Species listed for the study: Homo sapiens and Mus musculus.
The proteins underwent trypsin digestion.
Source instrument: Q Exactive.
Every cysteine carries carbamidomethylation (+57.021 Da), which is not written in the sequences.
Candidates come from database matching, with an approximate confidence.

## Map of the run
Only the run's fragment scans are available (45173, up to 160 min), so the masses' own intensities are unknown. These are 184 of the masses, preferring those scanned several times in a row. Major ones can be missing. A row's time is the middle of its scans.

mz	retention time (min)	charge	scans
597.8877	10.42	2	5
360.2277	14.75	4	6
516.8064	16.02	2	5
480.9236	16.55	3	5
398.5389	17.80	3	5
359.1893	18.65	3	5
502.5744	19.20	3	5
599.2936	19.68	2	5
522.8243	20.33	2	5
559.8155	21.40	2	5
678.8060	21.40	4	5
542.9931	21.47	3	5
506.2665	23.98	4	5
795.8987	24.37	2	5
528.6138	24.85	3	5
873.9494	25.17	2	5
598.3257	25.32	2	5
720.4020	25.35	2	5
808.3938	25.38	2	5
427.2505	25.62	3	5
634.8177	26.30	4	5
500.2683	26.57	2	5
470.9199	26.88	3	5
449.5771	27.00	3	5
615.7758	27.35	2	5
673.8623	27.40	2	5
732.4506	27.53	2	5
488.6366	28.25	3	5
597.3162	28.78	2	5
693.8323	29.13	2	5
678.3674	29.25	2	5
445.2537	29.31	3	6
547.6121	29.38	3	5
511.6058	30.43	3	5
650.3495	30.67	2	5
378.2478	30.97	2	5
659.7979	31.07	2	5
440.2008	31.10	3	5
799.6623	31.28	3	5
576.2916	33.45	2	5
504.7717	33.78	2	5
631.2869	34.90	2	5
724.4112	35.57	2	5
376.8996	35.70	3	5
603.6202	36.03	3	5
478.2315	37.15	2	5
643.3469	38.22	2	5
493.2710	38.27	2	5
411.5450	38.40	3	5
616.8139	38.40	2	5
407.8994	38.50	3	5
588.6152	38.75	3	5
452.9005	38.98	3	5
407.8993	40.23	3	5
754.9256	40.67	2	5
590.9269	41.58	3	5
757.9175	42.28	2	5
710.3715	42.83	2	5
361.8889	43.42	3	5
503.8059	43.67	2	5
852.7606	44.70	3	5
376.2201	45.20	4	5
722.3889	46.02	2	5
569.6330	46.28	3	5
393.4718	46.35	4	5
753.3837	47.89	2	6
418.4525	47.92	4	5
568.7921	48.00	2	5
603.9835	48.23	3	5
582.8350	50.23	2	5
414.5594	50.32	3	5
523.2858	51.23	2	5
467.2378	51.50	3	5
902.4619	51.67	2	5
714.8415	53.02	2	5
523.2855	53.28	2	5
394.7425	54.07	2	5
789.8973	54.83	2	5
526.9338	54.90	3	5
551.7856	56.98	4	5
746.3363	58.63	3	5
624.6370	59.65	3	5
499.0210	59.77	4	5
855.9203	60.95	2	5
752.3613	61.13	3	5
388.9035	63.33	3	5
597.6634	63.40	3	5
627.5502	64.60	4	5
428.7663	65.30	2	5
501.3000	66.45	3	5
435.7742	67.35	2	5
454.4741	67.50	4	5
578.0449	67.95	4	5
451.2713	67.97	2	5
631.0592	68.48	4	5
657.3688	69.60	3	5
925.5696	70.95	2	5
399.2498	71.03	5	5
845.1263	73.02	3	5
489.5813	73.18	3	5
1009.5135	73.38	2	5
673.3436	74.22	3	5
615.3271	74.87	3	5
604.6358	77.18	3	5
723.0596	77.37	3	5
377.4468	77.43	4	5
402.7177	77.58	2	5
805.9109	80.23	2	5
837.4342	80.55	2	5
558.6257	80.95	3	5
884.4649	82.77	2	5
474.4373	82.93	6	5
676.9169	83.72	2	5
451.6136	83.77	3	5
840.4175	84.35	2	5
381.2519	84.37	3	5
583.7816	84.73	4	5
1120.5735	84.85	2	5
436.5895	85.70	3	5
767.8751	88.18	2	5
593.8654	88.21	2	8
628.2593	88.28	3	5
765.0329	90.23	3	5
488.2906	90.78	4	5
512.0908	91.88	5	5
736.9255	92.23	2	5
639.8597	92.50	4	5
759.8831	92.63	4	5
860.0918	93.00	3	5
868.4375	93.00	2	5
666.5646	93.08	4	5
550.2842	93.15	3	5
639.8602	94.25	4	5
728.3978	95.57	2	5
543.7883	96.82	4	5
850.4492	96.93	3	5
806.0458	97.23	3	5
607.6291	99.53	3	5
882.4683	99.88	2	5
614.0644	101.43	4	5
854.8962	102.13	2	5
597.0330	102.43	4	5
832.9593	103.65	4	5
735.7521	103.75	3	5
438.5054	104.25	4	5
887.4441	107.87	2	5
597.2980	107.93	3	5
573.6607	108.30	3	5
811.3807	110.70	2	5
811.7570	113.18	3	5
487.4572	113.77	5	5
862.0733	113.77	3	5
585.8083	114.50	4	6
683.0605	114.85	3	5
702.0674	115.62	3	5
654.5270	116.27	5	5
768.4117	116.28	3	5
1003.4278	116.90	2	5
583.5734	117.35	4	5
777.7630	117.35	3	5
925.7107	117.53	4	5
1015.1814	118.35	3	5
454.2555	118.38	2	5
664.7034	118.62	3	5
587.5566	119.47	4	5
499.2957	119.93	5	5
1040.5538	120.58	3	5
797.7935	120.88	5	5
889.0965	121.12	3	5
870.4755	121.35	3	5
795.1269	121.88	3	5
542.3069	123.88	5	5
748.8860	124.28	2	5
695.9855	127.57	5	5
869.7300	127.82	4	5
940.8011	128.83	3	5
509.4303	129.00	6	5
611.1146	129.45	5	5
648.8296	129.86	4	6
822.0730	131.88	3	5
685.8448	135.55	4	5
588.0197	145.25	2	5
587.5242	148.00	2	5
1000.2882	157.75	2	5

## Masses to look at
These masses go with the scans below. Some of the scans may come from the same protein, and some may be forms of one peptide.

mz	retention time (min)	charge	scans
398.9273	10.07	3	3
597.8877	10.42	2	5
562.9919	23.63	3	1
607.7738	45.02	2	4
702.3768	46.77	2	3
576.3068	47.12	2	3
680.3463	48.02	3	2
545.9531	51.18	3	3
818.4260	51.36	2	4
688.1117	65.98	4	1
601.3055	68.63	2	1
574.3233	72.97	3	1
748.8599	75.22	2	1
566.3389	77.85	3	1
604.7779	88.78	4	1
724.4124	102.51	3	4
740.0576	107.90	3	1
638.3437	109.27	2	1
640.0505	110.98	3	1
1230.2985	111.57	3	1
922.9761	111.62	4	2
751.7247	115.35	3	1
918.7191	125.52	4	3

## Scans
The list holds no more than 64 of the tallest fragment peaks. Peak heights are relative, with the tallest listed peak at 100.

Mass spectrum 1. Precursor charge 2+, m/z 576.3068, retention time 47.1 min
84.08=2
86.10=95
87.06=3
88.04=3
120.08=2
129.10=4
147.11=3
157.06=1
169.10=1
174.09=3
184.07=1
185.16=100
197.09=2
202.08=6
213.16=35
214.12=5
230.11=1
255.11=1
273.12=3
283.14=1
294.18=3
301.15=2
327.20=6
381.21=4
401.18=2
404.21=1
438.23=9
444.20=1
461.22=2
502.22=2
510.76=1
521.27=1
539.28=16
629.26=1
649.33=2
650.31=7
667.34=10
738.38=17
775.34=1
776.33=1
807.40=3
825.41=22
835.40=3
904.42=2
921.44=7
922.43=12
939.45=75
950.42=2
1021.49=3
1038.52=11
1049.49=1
What it could be: {"IVNSAQTGSFK": "99%"}
Assigned peaks:
  185.16 a2
  86.10 Imm-L/I
  939.45 y9
  213.16 b2
  825.41 y8
  738.38 y7
  539.28 y5
  922.43 y9-NH3
  1038.52 y10
  667.34 y6
  438.23 y4
  921.44 y9-H2O
  650.31 y6-NH3
  202.08 internal NS
  327.20 b3
  214.12 internal VN
  381.21 y3
  129.10 y1-H2O
  174.09 internal NS-CO
  147.11 y1
  1021.49 y10-NH3
  87.06 Imm-N
  294.18 y2
  807.40 y8-H2O
  273.12 internal NSA
  649.33 y6-H2O
  461.22 y9-H2O++
  401.18 internal NSAQ
  84.08 Imm-K-NH3
  301.15 internal VNS
  120.08 Imm-F
  521.27 y5-H2O
  230.11 internal QT
  255.11 internal NSA-H2O
  184.07 internal NS-H2O
  283.14 internal VNS-H2O
  510.76 y10-H2O++
  404.21 y8-H2O++

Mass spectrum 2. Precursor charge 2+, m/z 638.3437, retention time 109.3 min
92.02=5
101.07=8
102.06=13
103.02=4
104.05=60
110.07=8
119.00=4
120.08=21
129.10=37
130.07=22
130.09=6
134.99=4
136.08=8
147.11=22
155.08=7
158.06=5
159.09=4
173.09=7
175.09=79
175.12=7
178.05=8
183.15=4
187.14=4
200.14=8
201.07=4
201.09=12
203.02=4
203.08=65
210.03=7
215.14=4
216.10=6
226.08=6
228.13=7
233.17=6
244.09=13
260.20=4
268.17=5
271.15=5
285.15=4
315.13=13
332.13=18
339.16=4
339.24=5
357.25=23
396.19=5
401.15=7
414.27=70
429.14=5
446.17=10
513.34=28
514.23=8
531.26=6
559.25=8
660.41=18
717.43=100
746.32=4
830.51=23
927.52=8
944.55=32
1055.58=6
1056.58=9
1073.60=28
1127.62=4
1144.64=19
What it could be: {"MAENLGFVGPLK": "99%"}
Assigned peaks:
  717.43 y7
  175.09 a2
  414.27 y4
  203.08 b2
  104.05 Imm-M
  129.10 y1-H2O
  944.55 y9
  1073.60 y10
  513.34 y5
  830.51 y8
  357.25 y3
  147.11 y1
  120.08 Imm-F
  1144.64 y11
  332.13 b3
  660.41 y6
  102.06 Imm-E
  244.09 internal EN
  315.13 internal AEN
  201.09 internal AE
  446.17 b4
  1056.58 y10-NH3
  559.25 b5
  927.52 y9-NH3
  200.14 internal NL-CO
  228.13 internal NL
  173.09 internal AE-CO
  155.08 internal GP
  226.08 internal EN-H2O
  1055.58 y10-H2O
  130.09 y1-NH3
  216.10 internal EN-CO
  531.26 a5
  429.14 b4-NH3
  268.17 internal GPL
  339.24 y3-H2O
  1127.62 y11-NH3
  260.20 y2
  285.15 internal NLG
  746.32 b7-NH3

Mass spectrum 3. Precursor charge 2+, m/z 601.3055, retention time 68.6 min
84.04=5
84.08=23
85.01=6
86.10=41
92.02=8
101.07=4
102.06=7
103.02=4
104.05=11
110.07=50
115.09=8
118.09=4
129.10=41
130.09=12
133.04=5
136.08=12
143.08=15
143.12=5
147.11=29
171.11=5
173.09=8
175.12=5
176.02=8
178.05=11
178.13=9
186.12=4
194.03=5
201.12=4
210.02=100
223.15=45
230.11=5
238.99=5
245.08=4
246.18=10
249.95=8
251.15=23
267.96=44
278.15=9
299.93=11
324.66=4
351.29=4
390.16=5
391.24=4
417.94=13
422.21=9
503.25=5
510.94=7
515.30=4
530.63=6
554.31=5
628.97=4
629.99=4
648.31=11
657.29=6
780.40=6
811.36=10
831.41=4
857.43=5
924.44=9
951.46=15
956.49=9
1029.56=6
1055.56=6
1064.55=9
What it could be: {"HIGNPEYLMK": "99%"}
Assigned peaks:
  110.07 Imm-H
  223.15 a2
  86.10 Imm-L/I
  129.10 y1-H2O
  147.11 y1
  84.08 Imm-K-NH3
  251.15 b2
  951.46 y8
  130.09 y1-NH3
  136.08 Imm-Y
  104.05 Imm-M
  648.31 b6
  811.36 b7
  1064.55 y9
  422.21 b4
  278.15 y2
  924.44 b8
  102.06 Imm-E
  780.40 y6
  84.04 Imm-E-H2O
  390.16 internal PEY
  171.11 internal IG
  143.12 internal IG-CO
  554.31 y4
  391.24 y3
  324.66 b6++

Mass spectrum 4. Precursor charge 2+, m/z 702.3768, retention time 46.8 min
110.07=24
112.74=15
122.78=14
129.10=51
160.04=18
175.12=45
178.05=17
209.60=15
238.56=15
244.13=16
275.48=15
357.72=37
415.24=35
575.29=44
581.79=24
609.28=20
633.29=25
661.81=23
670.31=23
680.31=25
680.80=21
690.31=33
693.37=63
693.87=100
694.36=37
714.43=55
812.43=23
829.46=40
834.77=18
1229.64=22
What it could be: {"KLMSDN(deam)GVRVQR": "70%"}
Assigned peaks:
  693.87 prec-NH3++
  693.37 prec-H2O++
  714.43 y6
  175.12 y1
  575.29 b5
  829.46 y7
  357.72 y6++
  415.24 y7++
  690.31 b6
  581.79 y10++
  812.43 y7-NH3
  1229.64 b11

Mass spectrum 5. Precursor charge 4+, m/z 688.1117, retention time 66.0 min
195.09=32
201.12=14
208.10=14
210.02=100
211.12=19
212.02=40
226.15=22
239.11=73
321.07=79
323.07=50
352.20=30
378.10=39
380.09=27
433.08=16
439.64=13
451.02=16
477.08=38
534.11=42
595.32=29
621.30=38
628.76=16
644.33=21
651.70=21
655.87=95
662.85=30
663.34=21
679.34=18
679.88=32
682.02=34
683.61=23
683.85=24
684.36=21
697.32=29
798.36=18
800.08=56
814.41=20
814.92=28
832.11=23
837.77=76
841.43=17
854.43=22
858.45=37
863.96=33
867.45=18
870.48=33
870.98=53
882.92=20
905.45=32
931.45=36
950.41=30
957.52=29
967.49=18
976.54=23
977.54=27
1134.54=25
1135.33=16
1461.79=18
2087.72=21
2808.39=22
What it could be: {"THLTEDTPKVNADIEKVNQNQAKR": "90%"}
Assigned peaks:
  837.77 y22+++
  239.11 b2
  800.08 y21+++
  858.45 y7
  863.96 y15++
  662.85 y23++++
  352.20 b3
  697.32 b6
  957.52 y8
  683.85 prec-NH3++++
  683.61 prec-H2O++++
  976.54 y17++
  211.12 a2
  798.36 b7
  841.43 y7-NH3

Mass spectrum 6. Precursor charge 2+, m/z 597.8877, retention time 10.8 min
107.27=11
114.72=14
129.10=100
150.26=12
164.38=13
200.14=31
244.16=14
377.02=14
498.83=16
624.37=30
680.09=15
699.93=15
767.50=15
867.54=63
What it could be: {"AKKPAGAAKKPK": "90%"}
Assigned peaks:
  129.10 y1-H2O
  867.54 y9
  200.14 b2
  624.37 b7
  244.16 y2

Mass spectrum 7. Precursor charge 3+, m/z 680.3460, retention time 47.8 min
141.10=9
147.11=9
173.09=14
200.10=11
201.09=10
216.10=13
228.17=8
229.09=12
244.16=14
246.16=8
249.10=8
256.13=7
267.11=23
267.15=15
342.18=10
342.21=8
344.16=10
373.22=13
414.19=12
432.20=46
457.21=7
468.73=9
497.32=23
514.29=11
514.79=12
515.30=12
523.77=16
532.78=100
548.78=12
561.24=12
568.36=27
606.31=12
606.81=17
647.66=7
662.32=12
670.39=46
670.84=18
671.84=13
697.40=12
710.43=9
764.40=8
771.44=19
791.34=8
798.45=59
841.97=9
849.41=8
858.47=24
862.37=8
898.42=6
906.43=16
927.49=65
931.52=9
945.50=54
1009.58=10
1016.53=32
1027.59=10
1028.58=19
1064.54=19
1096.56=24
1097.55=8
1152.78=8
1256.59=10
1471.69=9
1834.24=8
What it could be: {"VKNNIDVCPECGHLKQK": "90%"}
Assigned peaks:
  1096.56 y9
  906.43 y15++
  548.78 y9++
  1256.59 y10
  710.43 y6
  147.11 y1
  228.17 b2
  849.41 y14++
  342.21 b3

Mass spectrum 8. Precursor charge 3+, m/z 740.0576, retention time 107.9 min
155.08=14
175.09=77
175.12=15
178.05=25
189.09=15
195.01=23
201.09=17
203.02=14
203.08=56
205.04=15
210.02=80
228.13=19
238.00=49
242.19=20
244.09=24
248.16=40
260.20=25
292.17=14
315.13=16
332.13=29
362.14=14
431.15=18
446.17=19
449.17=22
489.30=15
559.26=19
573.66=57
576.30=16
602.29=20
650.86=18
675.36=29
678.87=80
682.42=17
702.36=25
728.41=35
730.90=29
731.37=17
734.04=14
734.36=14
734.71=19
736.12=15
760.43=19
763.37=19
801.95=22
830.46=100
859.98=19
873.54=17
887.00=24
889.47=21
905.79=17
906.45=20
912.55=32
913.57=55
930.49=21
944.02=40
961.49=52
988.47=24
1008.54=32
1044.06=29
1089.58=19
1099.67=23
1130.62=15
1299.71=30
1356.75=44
Against scan 2, this peptide measures about 942.48 Da heavier. Shared peaks include scan 2's b2, b3, b4 and b5. Moved by the same mass: that scan's y1 to 1089.58 (y10 here), y3 to 1299.71 (y12 here), y4 to 1356.75 (y13 here).
What it could be: {"MAENLGFVGPLKSQAADQITK": "99%"}
Assigned peaks:
  830.46 y16++
  678.87 y13++
  175.09 a2
  203.08 b2
  961.49 y9
  1356.75 y13
  248.16 y2
  944.02 y18++
  728.41 y14++
  1008.54 y19++
  1299.71 y12
  332.13 b3
  675.36 y6
  1044.06 y20++
  887.00 y17++
  244.09 internal EN
  801.95 y15++
  242.19 internal LK
  446.17 b4
  559.26 b5
  1089.58 y10
  228.13 internal NL
  201.09 internal AE
  315.13 internal AEN
  489.30 y4
  155.08 internal GP

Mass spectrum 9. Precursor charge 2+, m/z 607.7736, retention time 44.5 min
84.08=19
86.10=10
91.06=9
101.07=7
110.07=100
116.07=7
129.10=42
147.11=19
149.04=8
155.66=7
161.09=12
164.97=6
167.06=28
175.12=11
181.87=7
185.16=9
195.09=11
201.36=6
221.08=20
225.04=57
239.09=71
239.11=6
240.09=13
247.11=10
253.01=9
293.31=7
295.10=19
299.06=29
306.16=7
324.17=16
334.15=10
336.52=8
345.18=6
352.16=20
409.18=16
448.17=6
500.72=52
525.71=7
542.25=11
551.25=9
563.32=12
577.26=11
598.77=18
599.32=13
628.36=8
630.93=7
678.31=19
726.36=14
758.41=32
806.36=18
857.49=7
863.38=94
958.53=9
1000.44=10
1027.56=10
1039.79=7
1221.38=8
What it could be: no reliable match

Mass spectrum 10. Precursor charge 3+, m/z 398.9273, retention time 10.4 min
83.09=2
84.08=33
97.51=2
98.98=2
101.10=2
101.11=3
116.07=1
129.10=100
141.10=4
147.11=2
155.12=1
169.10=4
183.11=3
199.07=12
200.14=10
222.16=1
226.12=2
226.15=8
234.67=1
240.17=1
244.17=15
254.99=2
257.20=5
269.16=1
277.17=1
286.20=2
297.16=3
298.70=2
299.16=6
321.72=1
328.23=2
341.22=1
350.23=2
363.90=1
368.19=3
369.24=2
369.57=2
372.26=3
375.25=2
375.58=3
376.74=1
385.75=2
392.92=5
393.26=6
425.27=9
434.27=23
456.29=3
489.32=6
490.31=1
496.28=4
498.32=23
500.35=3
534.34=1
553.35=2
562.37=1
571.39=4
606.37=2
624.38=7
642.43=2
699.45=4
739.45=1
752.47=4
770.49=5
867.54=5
The same neutral mass as scan 6, at another charge and at about the same time. Shared peaks include scan 6's b2, b7, y2 and y9.
What it could be: {"AKKPAGAAKKPK": "99%"}
Assigned peaks:
  129.10 y1-H2O
  84.08 Imm-K-NH3
  434.27 y9++
  498.32 y10++
  244.17 y2
  200.14 b2
  226.15 y2-H2O
  624.38 b7
  393.26 prec-NH3+++
  867.54 y9
  392.92 prec-H2O+++
  770.49 y8
  699.45 y7
  496.28 internal PAGAAK
  571.39 y5
  372.26 y3
  101.11 Imm-K
  500.35 y4
  297.16 internal PAGA
  183.11 b2-NH3
  368.19 internal PAGAA
  350.23 y7++
  328.23 b3
  286.20 y5++
  147.11 y1
  385.75 y8++
  375.25 y11+++
  553.35 b6
  642.43 y6
  226.12 internal PAG
  606.37 b7-H2O
  321.72 y6++
  562.37 y11++
  277.17 b6++

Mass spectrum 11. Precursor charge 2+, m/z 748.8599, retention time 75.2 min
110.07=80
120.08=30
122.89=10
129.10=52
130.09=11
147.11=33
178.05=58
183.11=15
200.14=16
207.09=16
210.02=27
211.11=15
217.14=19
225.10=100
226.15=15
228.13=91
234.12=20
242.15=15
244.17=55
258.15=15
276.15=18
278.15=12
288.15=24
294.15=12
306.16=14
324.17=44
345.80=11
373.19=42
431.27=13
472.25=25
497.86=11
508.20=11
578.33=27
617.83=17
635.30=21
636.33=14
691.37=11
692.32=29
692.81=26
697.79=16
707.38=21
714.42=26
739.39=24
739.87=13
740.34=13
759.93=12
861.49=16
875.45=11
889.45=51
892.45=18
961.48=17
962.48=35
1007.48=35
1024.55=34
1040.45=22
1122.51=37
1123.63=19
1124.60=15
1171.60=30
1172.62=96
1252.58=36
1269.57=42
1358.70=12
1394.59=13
What it could be: {"INFDDNAEFRQK": "99%"}
Assigned peaks:
  228.13 b2
  129.10 y1-H2O
  1269.57 y10
  1122.51 y9
  1252.58 y10-NH3
  1007.48 y8
  147.11 y1
  120.08 Imm-F
  692.32 y11++
  578.33 y4
  707.38 y5
  635.30 y10++
  892.45 y7
  200.14 a2
  211.11 b2-NH3
  258.15 y2-NH3
  431.27 y3
  740.34 prec-NH3++
  875.45 y7-NH3
  130.09 y1-NH3

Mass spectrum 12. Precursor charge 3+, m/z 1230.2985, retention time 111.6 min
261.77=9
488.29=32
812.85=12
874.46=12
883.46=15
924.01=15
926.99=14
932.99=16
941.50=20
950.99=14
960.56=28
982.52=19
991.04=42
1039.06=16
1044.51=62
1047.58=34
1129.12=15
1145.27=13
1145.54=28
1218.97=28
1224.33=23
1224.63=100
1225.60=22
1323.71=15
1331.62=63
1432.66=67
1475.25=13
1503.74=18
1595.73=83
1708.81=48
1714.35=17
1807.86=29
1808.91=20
What it could be: {"QIGKQEGGPFKAPTIETVVLYTGETPSEQDQGKR": "90%"}
Assigned peaks:
  1224.63 y22++
  1595.73 y14
  1432.66 y13
  1331.62 y12
  1044.51 y9
  1708.81 y15
  991.04 b19++
  1047.58 b20++
  488.29 y4
  1807.86 y16
  1145.54 y10
  941.50 b18++
  982.52 b19-NH3++
  932.99 b18-NH3++
  1039.06 b20-NH3++
  1129.12 b21++
  883.46 b17-NH3++

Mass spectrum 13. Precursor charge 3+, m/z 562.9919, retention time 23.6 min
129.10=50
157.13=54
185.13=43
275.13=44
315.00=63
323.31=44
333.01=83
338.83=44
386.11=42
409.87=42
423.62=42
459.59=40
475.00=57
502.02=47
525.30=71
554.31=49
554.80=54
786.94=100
What it could be: {"LAPDKLKSTESELKK": "30%"}
Assigned peaks:
  525.30 b5
  157.13 a2
  129.10 y1-H2O
  185.13 b2

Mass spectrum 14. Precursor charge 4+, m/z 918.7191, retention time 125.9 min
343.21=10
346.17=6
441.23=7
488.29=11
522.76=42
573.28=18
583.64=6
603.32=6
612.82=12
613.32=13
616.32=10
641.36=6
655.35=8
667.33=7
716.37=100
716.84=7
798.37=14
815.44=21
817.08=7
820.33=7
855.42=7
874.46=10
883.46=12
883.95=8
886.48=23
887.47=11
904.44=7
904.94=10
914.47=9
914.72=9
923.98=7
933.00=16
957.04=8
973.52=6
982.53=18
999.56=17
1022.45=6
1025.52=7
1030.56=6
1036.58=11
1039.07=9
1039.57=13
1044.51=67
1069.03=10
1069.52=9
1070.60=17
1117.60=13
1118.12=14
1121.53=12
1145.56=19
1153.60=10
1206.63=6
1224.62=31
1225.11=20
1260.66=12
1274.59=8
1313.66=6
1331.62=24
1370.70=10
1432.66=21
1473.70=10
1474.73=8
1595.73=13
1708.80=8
Relative to scan 12, the neutral mass is about 17.03 Da lighter. The peaks in common include that scan's y4, y9, y10, y12, y13, y14 and y15. Shifted by that mass, divided by the ion's charge: scan 12's b18++ to 933.00, b19++ to 982.53, b20++ to 1039.07.
What it could be: {"(pyro)-QIGKQEGGPFKAPTIETVVLYTGETPSEQDQGKR": "99%"}
Assigned peaks:
  1044.51 y9
  522.76 y9++
  1224.62 b12
  1331.62 y12
  1432.66 y13
  1145.56 y10
  573.28 y10++
  982.53 b19++
  933.00 b18++
  798.37 y14++
  613.32 b12++ M+1
  1039.57 b20++ M+1
  1595.73 y14
  883.46 b17++
  612.82 b12++
  488.29 y4
  1153.60 b11
  1069.03 y19++
  874.46 b17-H2O++
  343.21 y3-NH3
  904.94 y16++ M+1
  914.47 prec-NH3++++
  1039.07 b20++
  914.72 prec-NH3++++ M+1
  1708.80 y15
  655.35 b19+++
  1474.73 y27++
  1274.59 y11
  904.44 y16++
  441.23 b13+++
  1025.52 b10
  716.84 y13++
  923.98 b18-H2O++
  667.33 b6
  1206.63 b12-H2O
  1030.56 b20-NH3++
  973.52 b19-H2O++
  603.32 y5

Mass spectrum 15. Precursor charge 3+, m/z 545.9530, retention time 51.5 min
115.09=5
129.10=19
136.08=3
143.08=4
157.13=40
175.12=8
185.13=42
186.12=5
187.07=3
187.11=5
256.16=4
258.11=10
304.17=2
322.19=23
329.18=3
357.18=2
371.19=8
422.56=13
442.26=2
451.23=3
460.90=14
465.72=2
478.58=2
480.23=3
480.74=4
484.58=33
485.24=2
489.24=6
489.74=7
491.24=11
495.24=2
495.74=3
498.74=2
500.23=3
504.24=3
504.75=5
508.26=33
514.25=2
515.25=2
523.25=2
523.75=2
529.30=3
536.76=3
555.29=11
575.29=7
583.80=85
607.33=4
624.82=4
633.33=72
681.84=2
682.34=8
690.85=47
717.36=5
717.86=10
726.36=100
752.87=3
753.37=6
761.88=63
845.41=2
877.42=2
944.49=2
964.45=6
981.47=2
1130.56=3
What it could be: {"LAADVGKSGTEREFR": "99%"}
Assigned peaks:
  726.36 y13++
  583.80 y10++
  633.33 y11++
  761.88 y14++
  690.85 y12++
  185.13 b2
  157.13 a2
  508.26 y14+++
  484.58 y13+++
  322.19 y2
  460.90 y12+++
  491.24 y8++
  555.29 y9++
  717.86 y13-NH3++
  258.11 internal AAD
  371.19 b4
  175.12 y1
  682.34 y12-NH3++
  575.29 y10-NH3++
  753.37 y14-NH3++
  964.45 y8-NH3
  717.36 y13-H2O++
  115.09 internal AA-CO
  186.12 internal GK
  624.82 y11-NH3++
  143.08 internal AA
  256.16 b3
  607.33 y4
  752.87 y14-H2O++
  187.07 internal AD
  451.23 y3
  877.42 y7-NH3
  357.18 internal AADV
  304.17 y4++
  981.47 y8
  681.84 y12-H2O++

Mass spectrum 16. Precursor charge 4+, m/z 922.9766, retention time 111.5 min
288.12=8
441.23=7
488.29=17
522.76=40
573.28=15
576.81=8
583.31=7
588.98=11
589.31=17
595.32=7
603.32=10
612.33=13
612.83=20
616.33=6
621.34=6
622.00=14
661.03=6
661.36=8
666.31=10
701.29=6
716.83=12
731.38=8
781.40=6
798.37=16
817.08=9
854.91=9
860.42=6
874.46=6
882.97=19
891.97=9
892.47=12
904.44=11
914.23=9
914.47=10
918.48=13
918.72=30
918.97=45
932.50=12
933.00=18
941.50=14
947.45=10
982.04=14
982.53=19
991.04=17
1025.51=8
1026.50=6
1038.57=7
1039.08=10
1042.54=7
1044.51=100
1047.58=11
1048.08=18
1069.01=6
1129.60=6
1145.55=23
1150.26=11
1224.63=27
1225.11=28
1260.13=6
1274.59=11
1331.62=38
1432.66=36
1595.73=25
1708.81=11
Same neutral mass as scan 12, in a different charge state and at about the same time. Shared peaks include scan 12's y4, y9, y10, y12, y13, y14, y15 and y22++.
What it could be: {"QIGKQEGGPFKAPTIETVVLYTGETPSEQDQGKR": "98%"}
Assigned peaks:
  1044.51 y9
  918.97 prec-NH3++++ M+1
  522.76 y9++
  1331.62 y12
  1432.66 y13
  918.72 prec-NH3++++
  1224.63 y22++
  1595.73 y14
  1145.55 y10
  612.83 b12-NH3++
  882.97 b17-H2O++
  982.53 b19-NH3++
  1048.08 b20++ M+1
  933.00 b18-NH3++
  488.29 y4
  991.04 b19++
  798.37 y14++
  573.28 y10++
  941.50 b18++
  982.04 b19-H2O++
  918.48 prec-H2O++++
  612.33 b12-H2O++
  932.50 b18-H2O++
  716.83 y13++
  892.47 b17++ M+1
  1274.59 y11
  1047.58 b20++
  904.44 y16++
  1708.81 y15
  603.32 y5
  1039.08 b20-NH3++
  666.31 y12++
  947.45 y8
  854.91 y15++
  891.97 b17++
  1025.51 b10-NH3
  288.12 internal TGE
  576.81 b11-H2O++
  731.38 y6
  661.36 b19+++ M+1
  1042.54 b10
  1038.57 b20-H2O++
  441.23 internal PTIE
  1069.01 y19++
  860.42 y7
  621.34 b12++
  1026.50 y9-H2O
  1260.13 y23++
  661.03 b19+++

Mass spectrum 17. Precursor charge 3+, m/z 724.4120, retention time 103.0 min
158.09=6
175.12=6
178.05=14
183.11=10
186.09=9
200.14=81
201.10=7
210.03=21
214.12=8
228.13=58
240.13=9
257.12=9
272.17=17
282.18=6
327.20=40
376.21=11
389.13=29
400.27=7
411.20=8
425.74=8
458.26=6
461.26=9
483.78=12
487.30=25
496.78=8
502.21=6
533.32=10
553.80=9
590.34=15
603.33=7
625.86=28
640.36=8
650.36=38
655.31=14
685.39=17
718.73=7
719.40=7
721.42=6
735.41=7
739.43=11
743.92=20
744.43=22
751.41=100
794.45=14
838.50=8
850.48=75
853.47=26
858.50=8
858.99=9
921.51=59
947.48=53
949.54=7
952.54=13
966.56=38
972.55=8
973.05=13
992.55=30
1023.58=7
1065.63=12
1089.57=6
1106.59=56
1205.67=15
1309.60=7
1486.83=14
What it could be: {"NLVEKTPALVNAAVTYSKPR": "99%"}
Assigned peaks:
  751.41 y6
  200.14 a2
  850.48 y7
  921.51 y8
  228.13 b2
  1106.59 y10
  327.20 b3
  650.36 y5
  966.56 b9
  992.55 y9
  625.86 b12++
  853.47 b8
  487.30 y4
  744.43 y14++ M+1
  743.92 y14++
  272.17 y2
  685.39 b6
  590.34 b11++
  1205.67 y11
  1486.83 y14
  973.05 y18++ M+1
  483.78 b9++
  1065.63 b10
  376.21 y6++
  533.32 b10++
  257.12 internal NAA
  186.09 internal NA
  553.80 y10++
  461.26 y8++
  214.12 internal VN
  972.55 y18++
  858.50 y16++
  425.74 y7++
  496.78 y9++
  400.27 y3
  718.73 prec-NH3+++
  735.41 y14-NH3++
  949.54 b9-NH3
  603.33 y11++
  282.18 internal PAL
  158.09 y1-NH3
  458.26 internal VEKT
  1089.57 y10-NH3
  175.12 y1

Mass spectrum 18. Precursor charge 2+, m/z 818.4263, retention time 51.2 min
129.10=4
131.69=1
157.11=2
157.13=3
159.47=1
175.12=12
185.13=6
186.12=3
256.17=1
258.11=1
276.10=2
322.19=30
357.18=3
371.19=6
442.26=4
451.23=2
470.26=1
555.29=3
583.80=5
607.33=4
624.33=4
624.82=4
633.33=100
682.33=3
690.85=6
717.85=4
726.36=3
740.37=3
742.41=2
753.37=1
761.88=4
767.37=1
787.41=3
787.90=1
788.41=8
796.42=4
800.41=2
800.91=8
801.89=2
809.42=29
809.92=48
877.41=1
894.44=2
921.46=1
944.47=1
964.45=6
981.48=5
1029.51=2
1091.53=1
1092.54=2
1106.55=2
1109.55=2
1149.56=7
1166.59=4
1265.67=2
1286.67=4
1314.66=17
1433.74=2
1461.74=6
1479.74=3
Same neutral mass as scan 15, in a different charge state and at about the same time. Recurring here: that scan's y4, y8, y9++, y10++, y11++, y12++, y13++ and y14++.
What it could be: {"LAADVGKSGTEREFR": "99%"}
Assigned peaks:
  633.33 y11++
  809.92 prec-NH3++
  322.19 y2
  809.42 prec-H2O++
  1314.66 b13
  175.12 y1
  1149.56 y10-NH3
  371.19 b4
  964.45 y8-NH3
  690.85 y12++
  185.13 b2
  1461.74 b14
  583.80 y10++
  981.48 y8
  761.88 y14++
  1286.67 a13
  1166.59 y10
  624.33 y11-H2O++
  624.82 y11-NH3++
  717.85 y13-NH3++
  442.26 a5
  607.33 y4
  726.36 y13++
  157.13 a2
  186.12 internal GK
  555.29 y9++
  357.18 internal AADV
  682.33 y12-NH3++
  742.41 b8
  894.44 y7
  1433.74 a14
  1029.51 b11
  451.23 y3
  1092.54 y9-NH3
  1265.67 y11
  157.11 y1-H2O
  877.41 y7-NH3
  753.37 y14-NH3++
  470.26 b5
  256.17 b3

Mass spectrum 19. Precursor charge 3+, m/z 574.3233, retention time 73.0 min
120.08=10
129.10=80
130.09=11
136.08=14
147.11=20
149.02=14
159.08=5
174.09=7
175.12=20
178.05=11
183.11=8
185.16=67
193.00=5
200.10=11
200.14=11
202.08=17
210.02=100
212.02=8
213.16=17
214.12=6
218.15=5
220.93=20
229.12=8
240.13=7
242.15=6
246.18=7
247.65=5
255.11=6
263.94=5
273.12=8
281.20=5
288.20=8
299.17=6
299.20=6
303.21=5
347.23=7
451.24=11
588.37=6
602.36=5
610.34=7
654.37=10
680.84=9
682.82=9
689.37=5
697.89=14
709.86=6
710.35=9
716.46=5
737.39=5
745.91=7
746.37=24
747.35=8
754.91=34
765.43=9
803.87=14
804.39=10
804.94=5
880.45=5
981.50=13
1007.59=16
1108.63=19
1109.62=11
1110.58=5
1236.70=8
Relative to scan 1, this peptide measures about 569.35 Da heavier. Recurring here: that scan's b2 and y1. Moved by the same mass: that scan's y4 to 1007.59 (y9 here), y5 to 1108.63 (y10 here), y6 to 1236.70 (y11 here).
What it could be: {"IVNSAQTGSFKQLTVK": "99%"}
Assigned peaks:
  129.10 y1-H2O
  185.16 a2
  754.91 y14++
  147.11 y1
  1108.63 y10
  213.16 b2
  1007.59 y9
  697.89 y13++
  130.09 y1-NH3
  120.08 Imm-F
  654.37 y12++
  273.12 internal NSA
  1236.70 y11
  347.23 y3
  246.18 y2
  610.34 y11-NH3++
  745.91 y14-H2O++
  588.37 y5
  299.20 a3
  255.11 internal NSA-H2O
  689.37 y13-NH3++
  716.46 y6

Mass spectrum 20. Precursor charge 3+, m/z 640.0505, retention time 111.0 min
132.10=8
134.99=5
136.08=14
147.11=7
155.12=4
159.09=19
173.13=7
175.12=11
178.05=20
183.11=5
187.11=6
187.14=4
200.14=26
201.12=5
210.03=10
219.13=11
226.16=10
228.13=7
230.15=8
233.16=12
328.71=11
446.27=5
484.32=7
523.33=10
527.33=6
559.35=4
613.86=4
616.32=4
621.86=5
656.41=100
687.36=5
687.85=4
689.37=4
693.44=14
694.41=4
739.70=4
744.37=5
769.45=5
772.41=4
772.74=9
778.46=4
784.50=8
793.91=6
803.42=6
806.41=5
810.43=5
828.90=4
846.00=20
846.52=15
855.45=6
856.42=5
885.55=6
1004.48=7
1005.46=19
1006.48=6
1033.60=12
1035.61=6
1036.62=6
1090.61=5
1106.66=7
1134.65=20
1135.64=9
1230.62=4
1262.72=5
What it could be: {"NIPRLVPGWTKPITIGR": "99%"}
Assigned peaks:
  656.41 y6
  200.14 a2
  1134.65 b10
  846.00 y15++
  159.09 Imm-W
  693.44 b6
  1033.60 b9
  175.12 y1
  328.71 y6++
  226.16 internal KP
  230.15 internal TK
  784.50 y7
  228.13 b2
  885.55 y8
  1262.72 b11
  446.27 y4
  559.35 y5
  778.46 b14-H2O++

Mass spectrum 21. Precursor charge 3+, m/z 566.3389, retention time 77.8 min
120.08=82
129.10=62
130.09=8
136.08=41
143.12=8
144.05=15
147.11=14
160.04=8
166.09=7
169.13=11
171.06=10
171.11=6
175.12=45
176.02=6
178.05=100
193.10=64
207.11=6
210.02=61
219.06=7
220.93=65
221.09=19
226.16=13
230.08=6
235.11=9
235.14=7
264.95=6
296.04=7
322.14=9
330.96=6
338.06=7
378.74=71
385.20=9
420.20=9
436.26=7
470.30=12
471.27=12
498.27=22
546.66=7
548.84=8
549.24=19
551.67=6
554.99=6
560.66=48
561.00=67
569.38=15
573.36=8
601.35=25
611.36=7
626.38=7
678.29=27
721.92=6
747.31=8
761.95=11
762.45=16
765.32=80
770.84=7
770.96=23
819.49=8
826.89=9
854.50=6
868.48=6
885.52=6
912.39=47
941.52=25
What it could be: {"RVTIMPKDIQLARR": "90%"}
Assigned peaks:
  120.08 b2-NH3++
  378.74 y6++
  561.00 prec-NH3+++ M+1
  560.66 prec-NH3+++
  175.12 y1
  941.52 b8
  601.35 b5
  770.96 y13++
  762.45 y13-NH3++
  471.27 b8++
  761.95 b13++
  573.36 a5
  548.84 y9++
  626.38 y5-NH3
  436.26 y7++
  854.50 y7-NH3

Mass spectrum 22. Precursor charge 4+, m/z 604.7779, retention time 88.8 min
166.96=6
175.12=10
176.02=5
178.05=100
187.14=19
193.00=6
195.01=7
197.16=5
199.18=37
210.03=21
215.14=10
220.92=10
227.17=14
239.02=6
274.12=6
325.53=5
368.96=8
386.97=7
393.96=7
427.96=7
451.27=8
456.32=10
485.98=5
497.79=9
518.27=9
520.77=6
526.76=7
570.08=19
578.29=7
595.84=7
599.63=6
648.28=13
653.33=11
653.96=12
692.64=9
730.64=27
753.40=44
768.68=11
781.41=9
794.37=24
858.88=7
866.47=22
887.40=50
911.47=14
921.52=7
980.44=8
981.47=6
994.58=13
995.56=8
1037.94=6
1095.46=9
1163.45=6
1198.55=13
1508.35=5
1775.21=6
What it could be: {"ILDDWGETCKGCAEKSDYIR": "99%"}
Assigned peaks:
  887.40 y15++
  199.18 a2
  730.64 y18+++
  794.37 y13++
  227.17 b2
  1198.55 y10
  653.96 y16+++
  653.33 y5
  175.12 y1
  781.41 y6
  1095.46 y18++
  980.44 y16++
  451.27 y3
  858.88 y14++
  1037.94 y17++

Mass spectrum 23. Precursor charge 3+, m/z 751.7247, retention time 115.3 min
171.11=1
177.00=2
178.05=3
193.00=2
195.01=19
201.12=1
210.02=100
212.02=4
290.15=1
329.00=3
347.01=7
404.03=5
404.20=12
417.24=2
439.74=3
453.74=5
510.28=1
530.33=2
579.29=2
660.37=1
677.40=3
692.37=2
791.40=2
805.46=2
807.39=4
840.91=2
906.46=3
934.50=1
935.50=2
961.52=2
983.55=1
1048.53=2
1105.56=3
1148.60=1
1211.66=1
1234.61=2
What it could be: {"IHSPSGLITSPNWPDKYPSR selected as M+1": "60%", "WGRRGLGAGAGAGEESPATSLPR": "5%"}
The evidence is split between these peptides.
Assigned peaks for the first candidate:
  1048.53 y8
  692.37 b7
  579.29 b6
  805.46 b8
  290.15 b6++

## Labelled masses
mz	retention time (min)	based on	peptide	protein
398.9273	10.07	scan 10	AKKPAGAAKKPK	H1-4 (or a close relative)
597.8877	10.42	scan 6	AKKPAGAAKKPK	H1-4 (or a close relative)
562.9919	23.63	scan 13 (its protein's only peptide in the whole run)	LAPDKLKSTESELKK (only a guess)	RAD50, if the peptide is right (rests on one peptide)
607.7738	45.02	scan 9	unknown	-
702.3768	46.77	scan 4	KLMSDN(deam)GVRVQR (uncertain)	SUCLG2, if the peptide is right
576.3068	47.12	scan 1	IVNSAQTGSFK	ATP5MG
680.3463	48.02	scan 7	VKNNIDVCPECGHLKQK	MRPL32
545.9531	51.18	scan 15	LAADVGKSGTEREFR	SLC25A6
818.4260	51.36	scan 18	LAADVGKSGTEREFR	SLC25A6
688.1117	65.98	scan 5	THLTEDTPKVNADIEKVNQNQAKR	NSDHL
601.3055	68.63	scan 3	HIGNPEYLMK	CEP41
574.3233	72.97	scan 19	IVNSAQTGSFKQLTVK	ATP5MG
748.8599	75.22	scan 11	INFDDNAEFRQK	SUCLG2
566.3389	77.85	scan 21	RVTIMPKDIQLARR	H3C1 (or a close relative)
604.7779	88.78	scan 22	ILDDWGETCKGCAEKSDYIR	MANF
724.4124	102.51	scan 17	NLVEKTPALVNAAVTYSKPR	ATP5MG
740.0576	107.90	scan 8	MAENLGFVGPLKSQAADQITK	SUCLG2
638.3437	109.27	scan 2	MAENLGFVGPLK	SUCLG2
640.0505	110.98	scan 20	NIPRLVPGWTKPITIGR	IDH2
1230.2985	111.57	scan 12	QIGKQEGGPFKAPTIETVVLYTGETPSEQDQGKR	MRPL32
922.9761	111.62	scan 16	QIGKQEGGPFKAPTIETVVLYTGETPSEQDQGKR	MRPL32
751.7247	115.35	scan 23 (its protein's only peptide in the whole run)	IHSPSGLITSPNWPDKYPSR selected as M+1 (uncertain)	TLL1, if the peptide is right (rests on one peptide)
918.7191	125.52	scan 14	(pyro)-QIGKQEGGPFKAPTIETVVLYTGETPSEQDQGKR	MRPL32

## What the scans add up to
- Scans 1, 17 and 19: 3 peptides of ATP synthase F(0) complex subunit g, mitochondrial (ATP5MG, O75964). These scans cover residues 7-26 and 56-71 of its 103 residues.
- Scans 2, 8 and 11: 3 peptides of Succinate--CoA ligase [GDP-forming] subunit beta, mitochondrial (SUCLG2, Q96I99). These scans cover residues 207-227 and 260-271 of its 432 residues. Scan 4 may belong here too.
- Scans 7, 12, 14 and 16: 2 peptides of Large ribosomal subunit protein bL32m (MRPL32, Q9BYC8). These scans cover residues 103-119 and 140-173 of its 188 residues.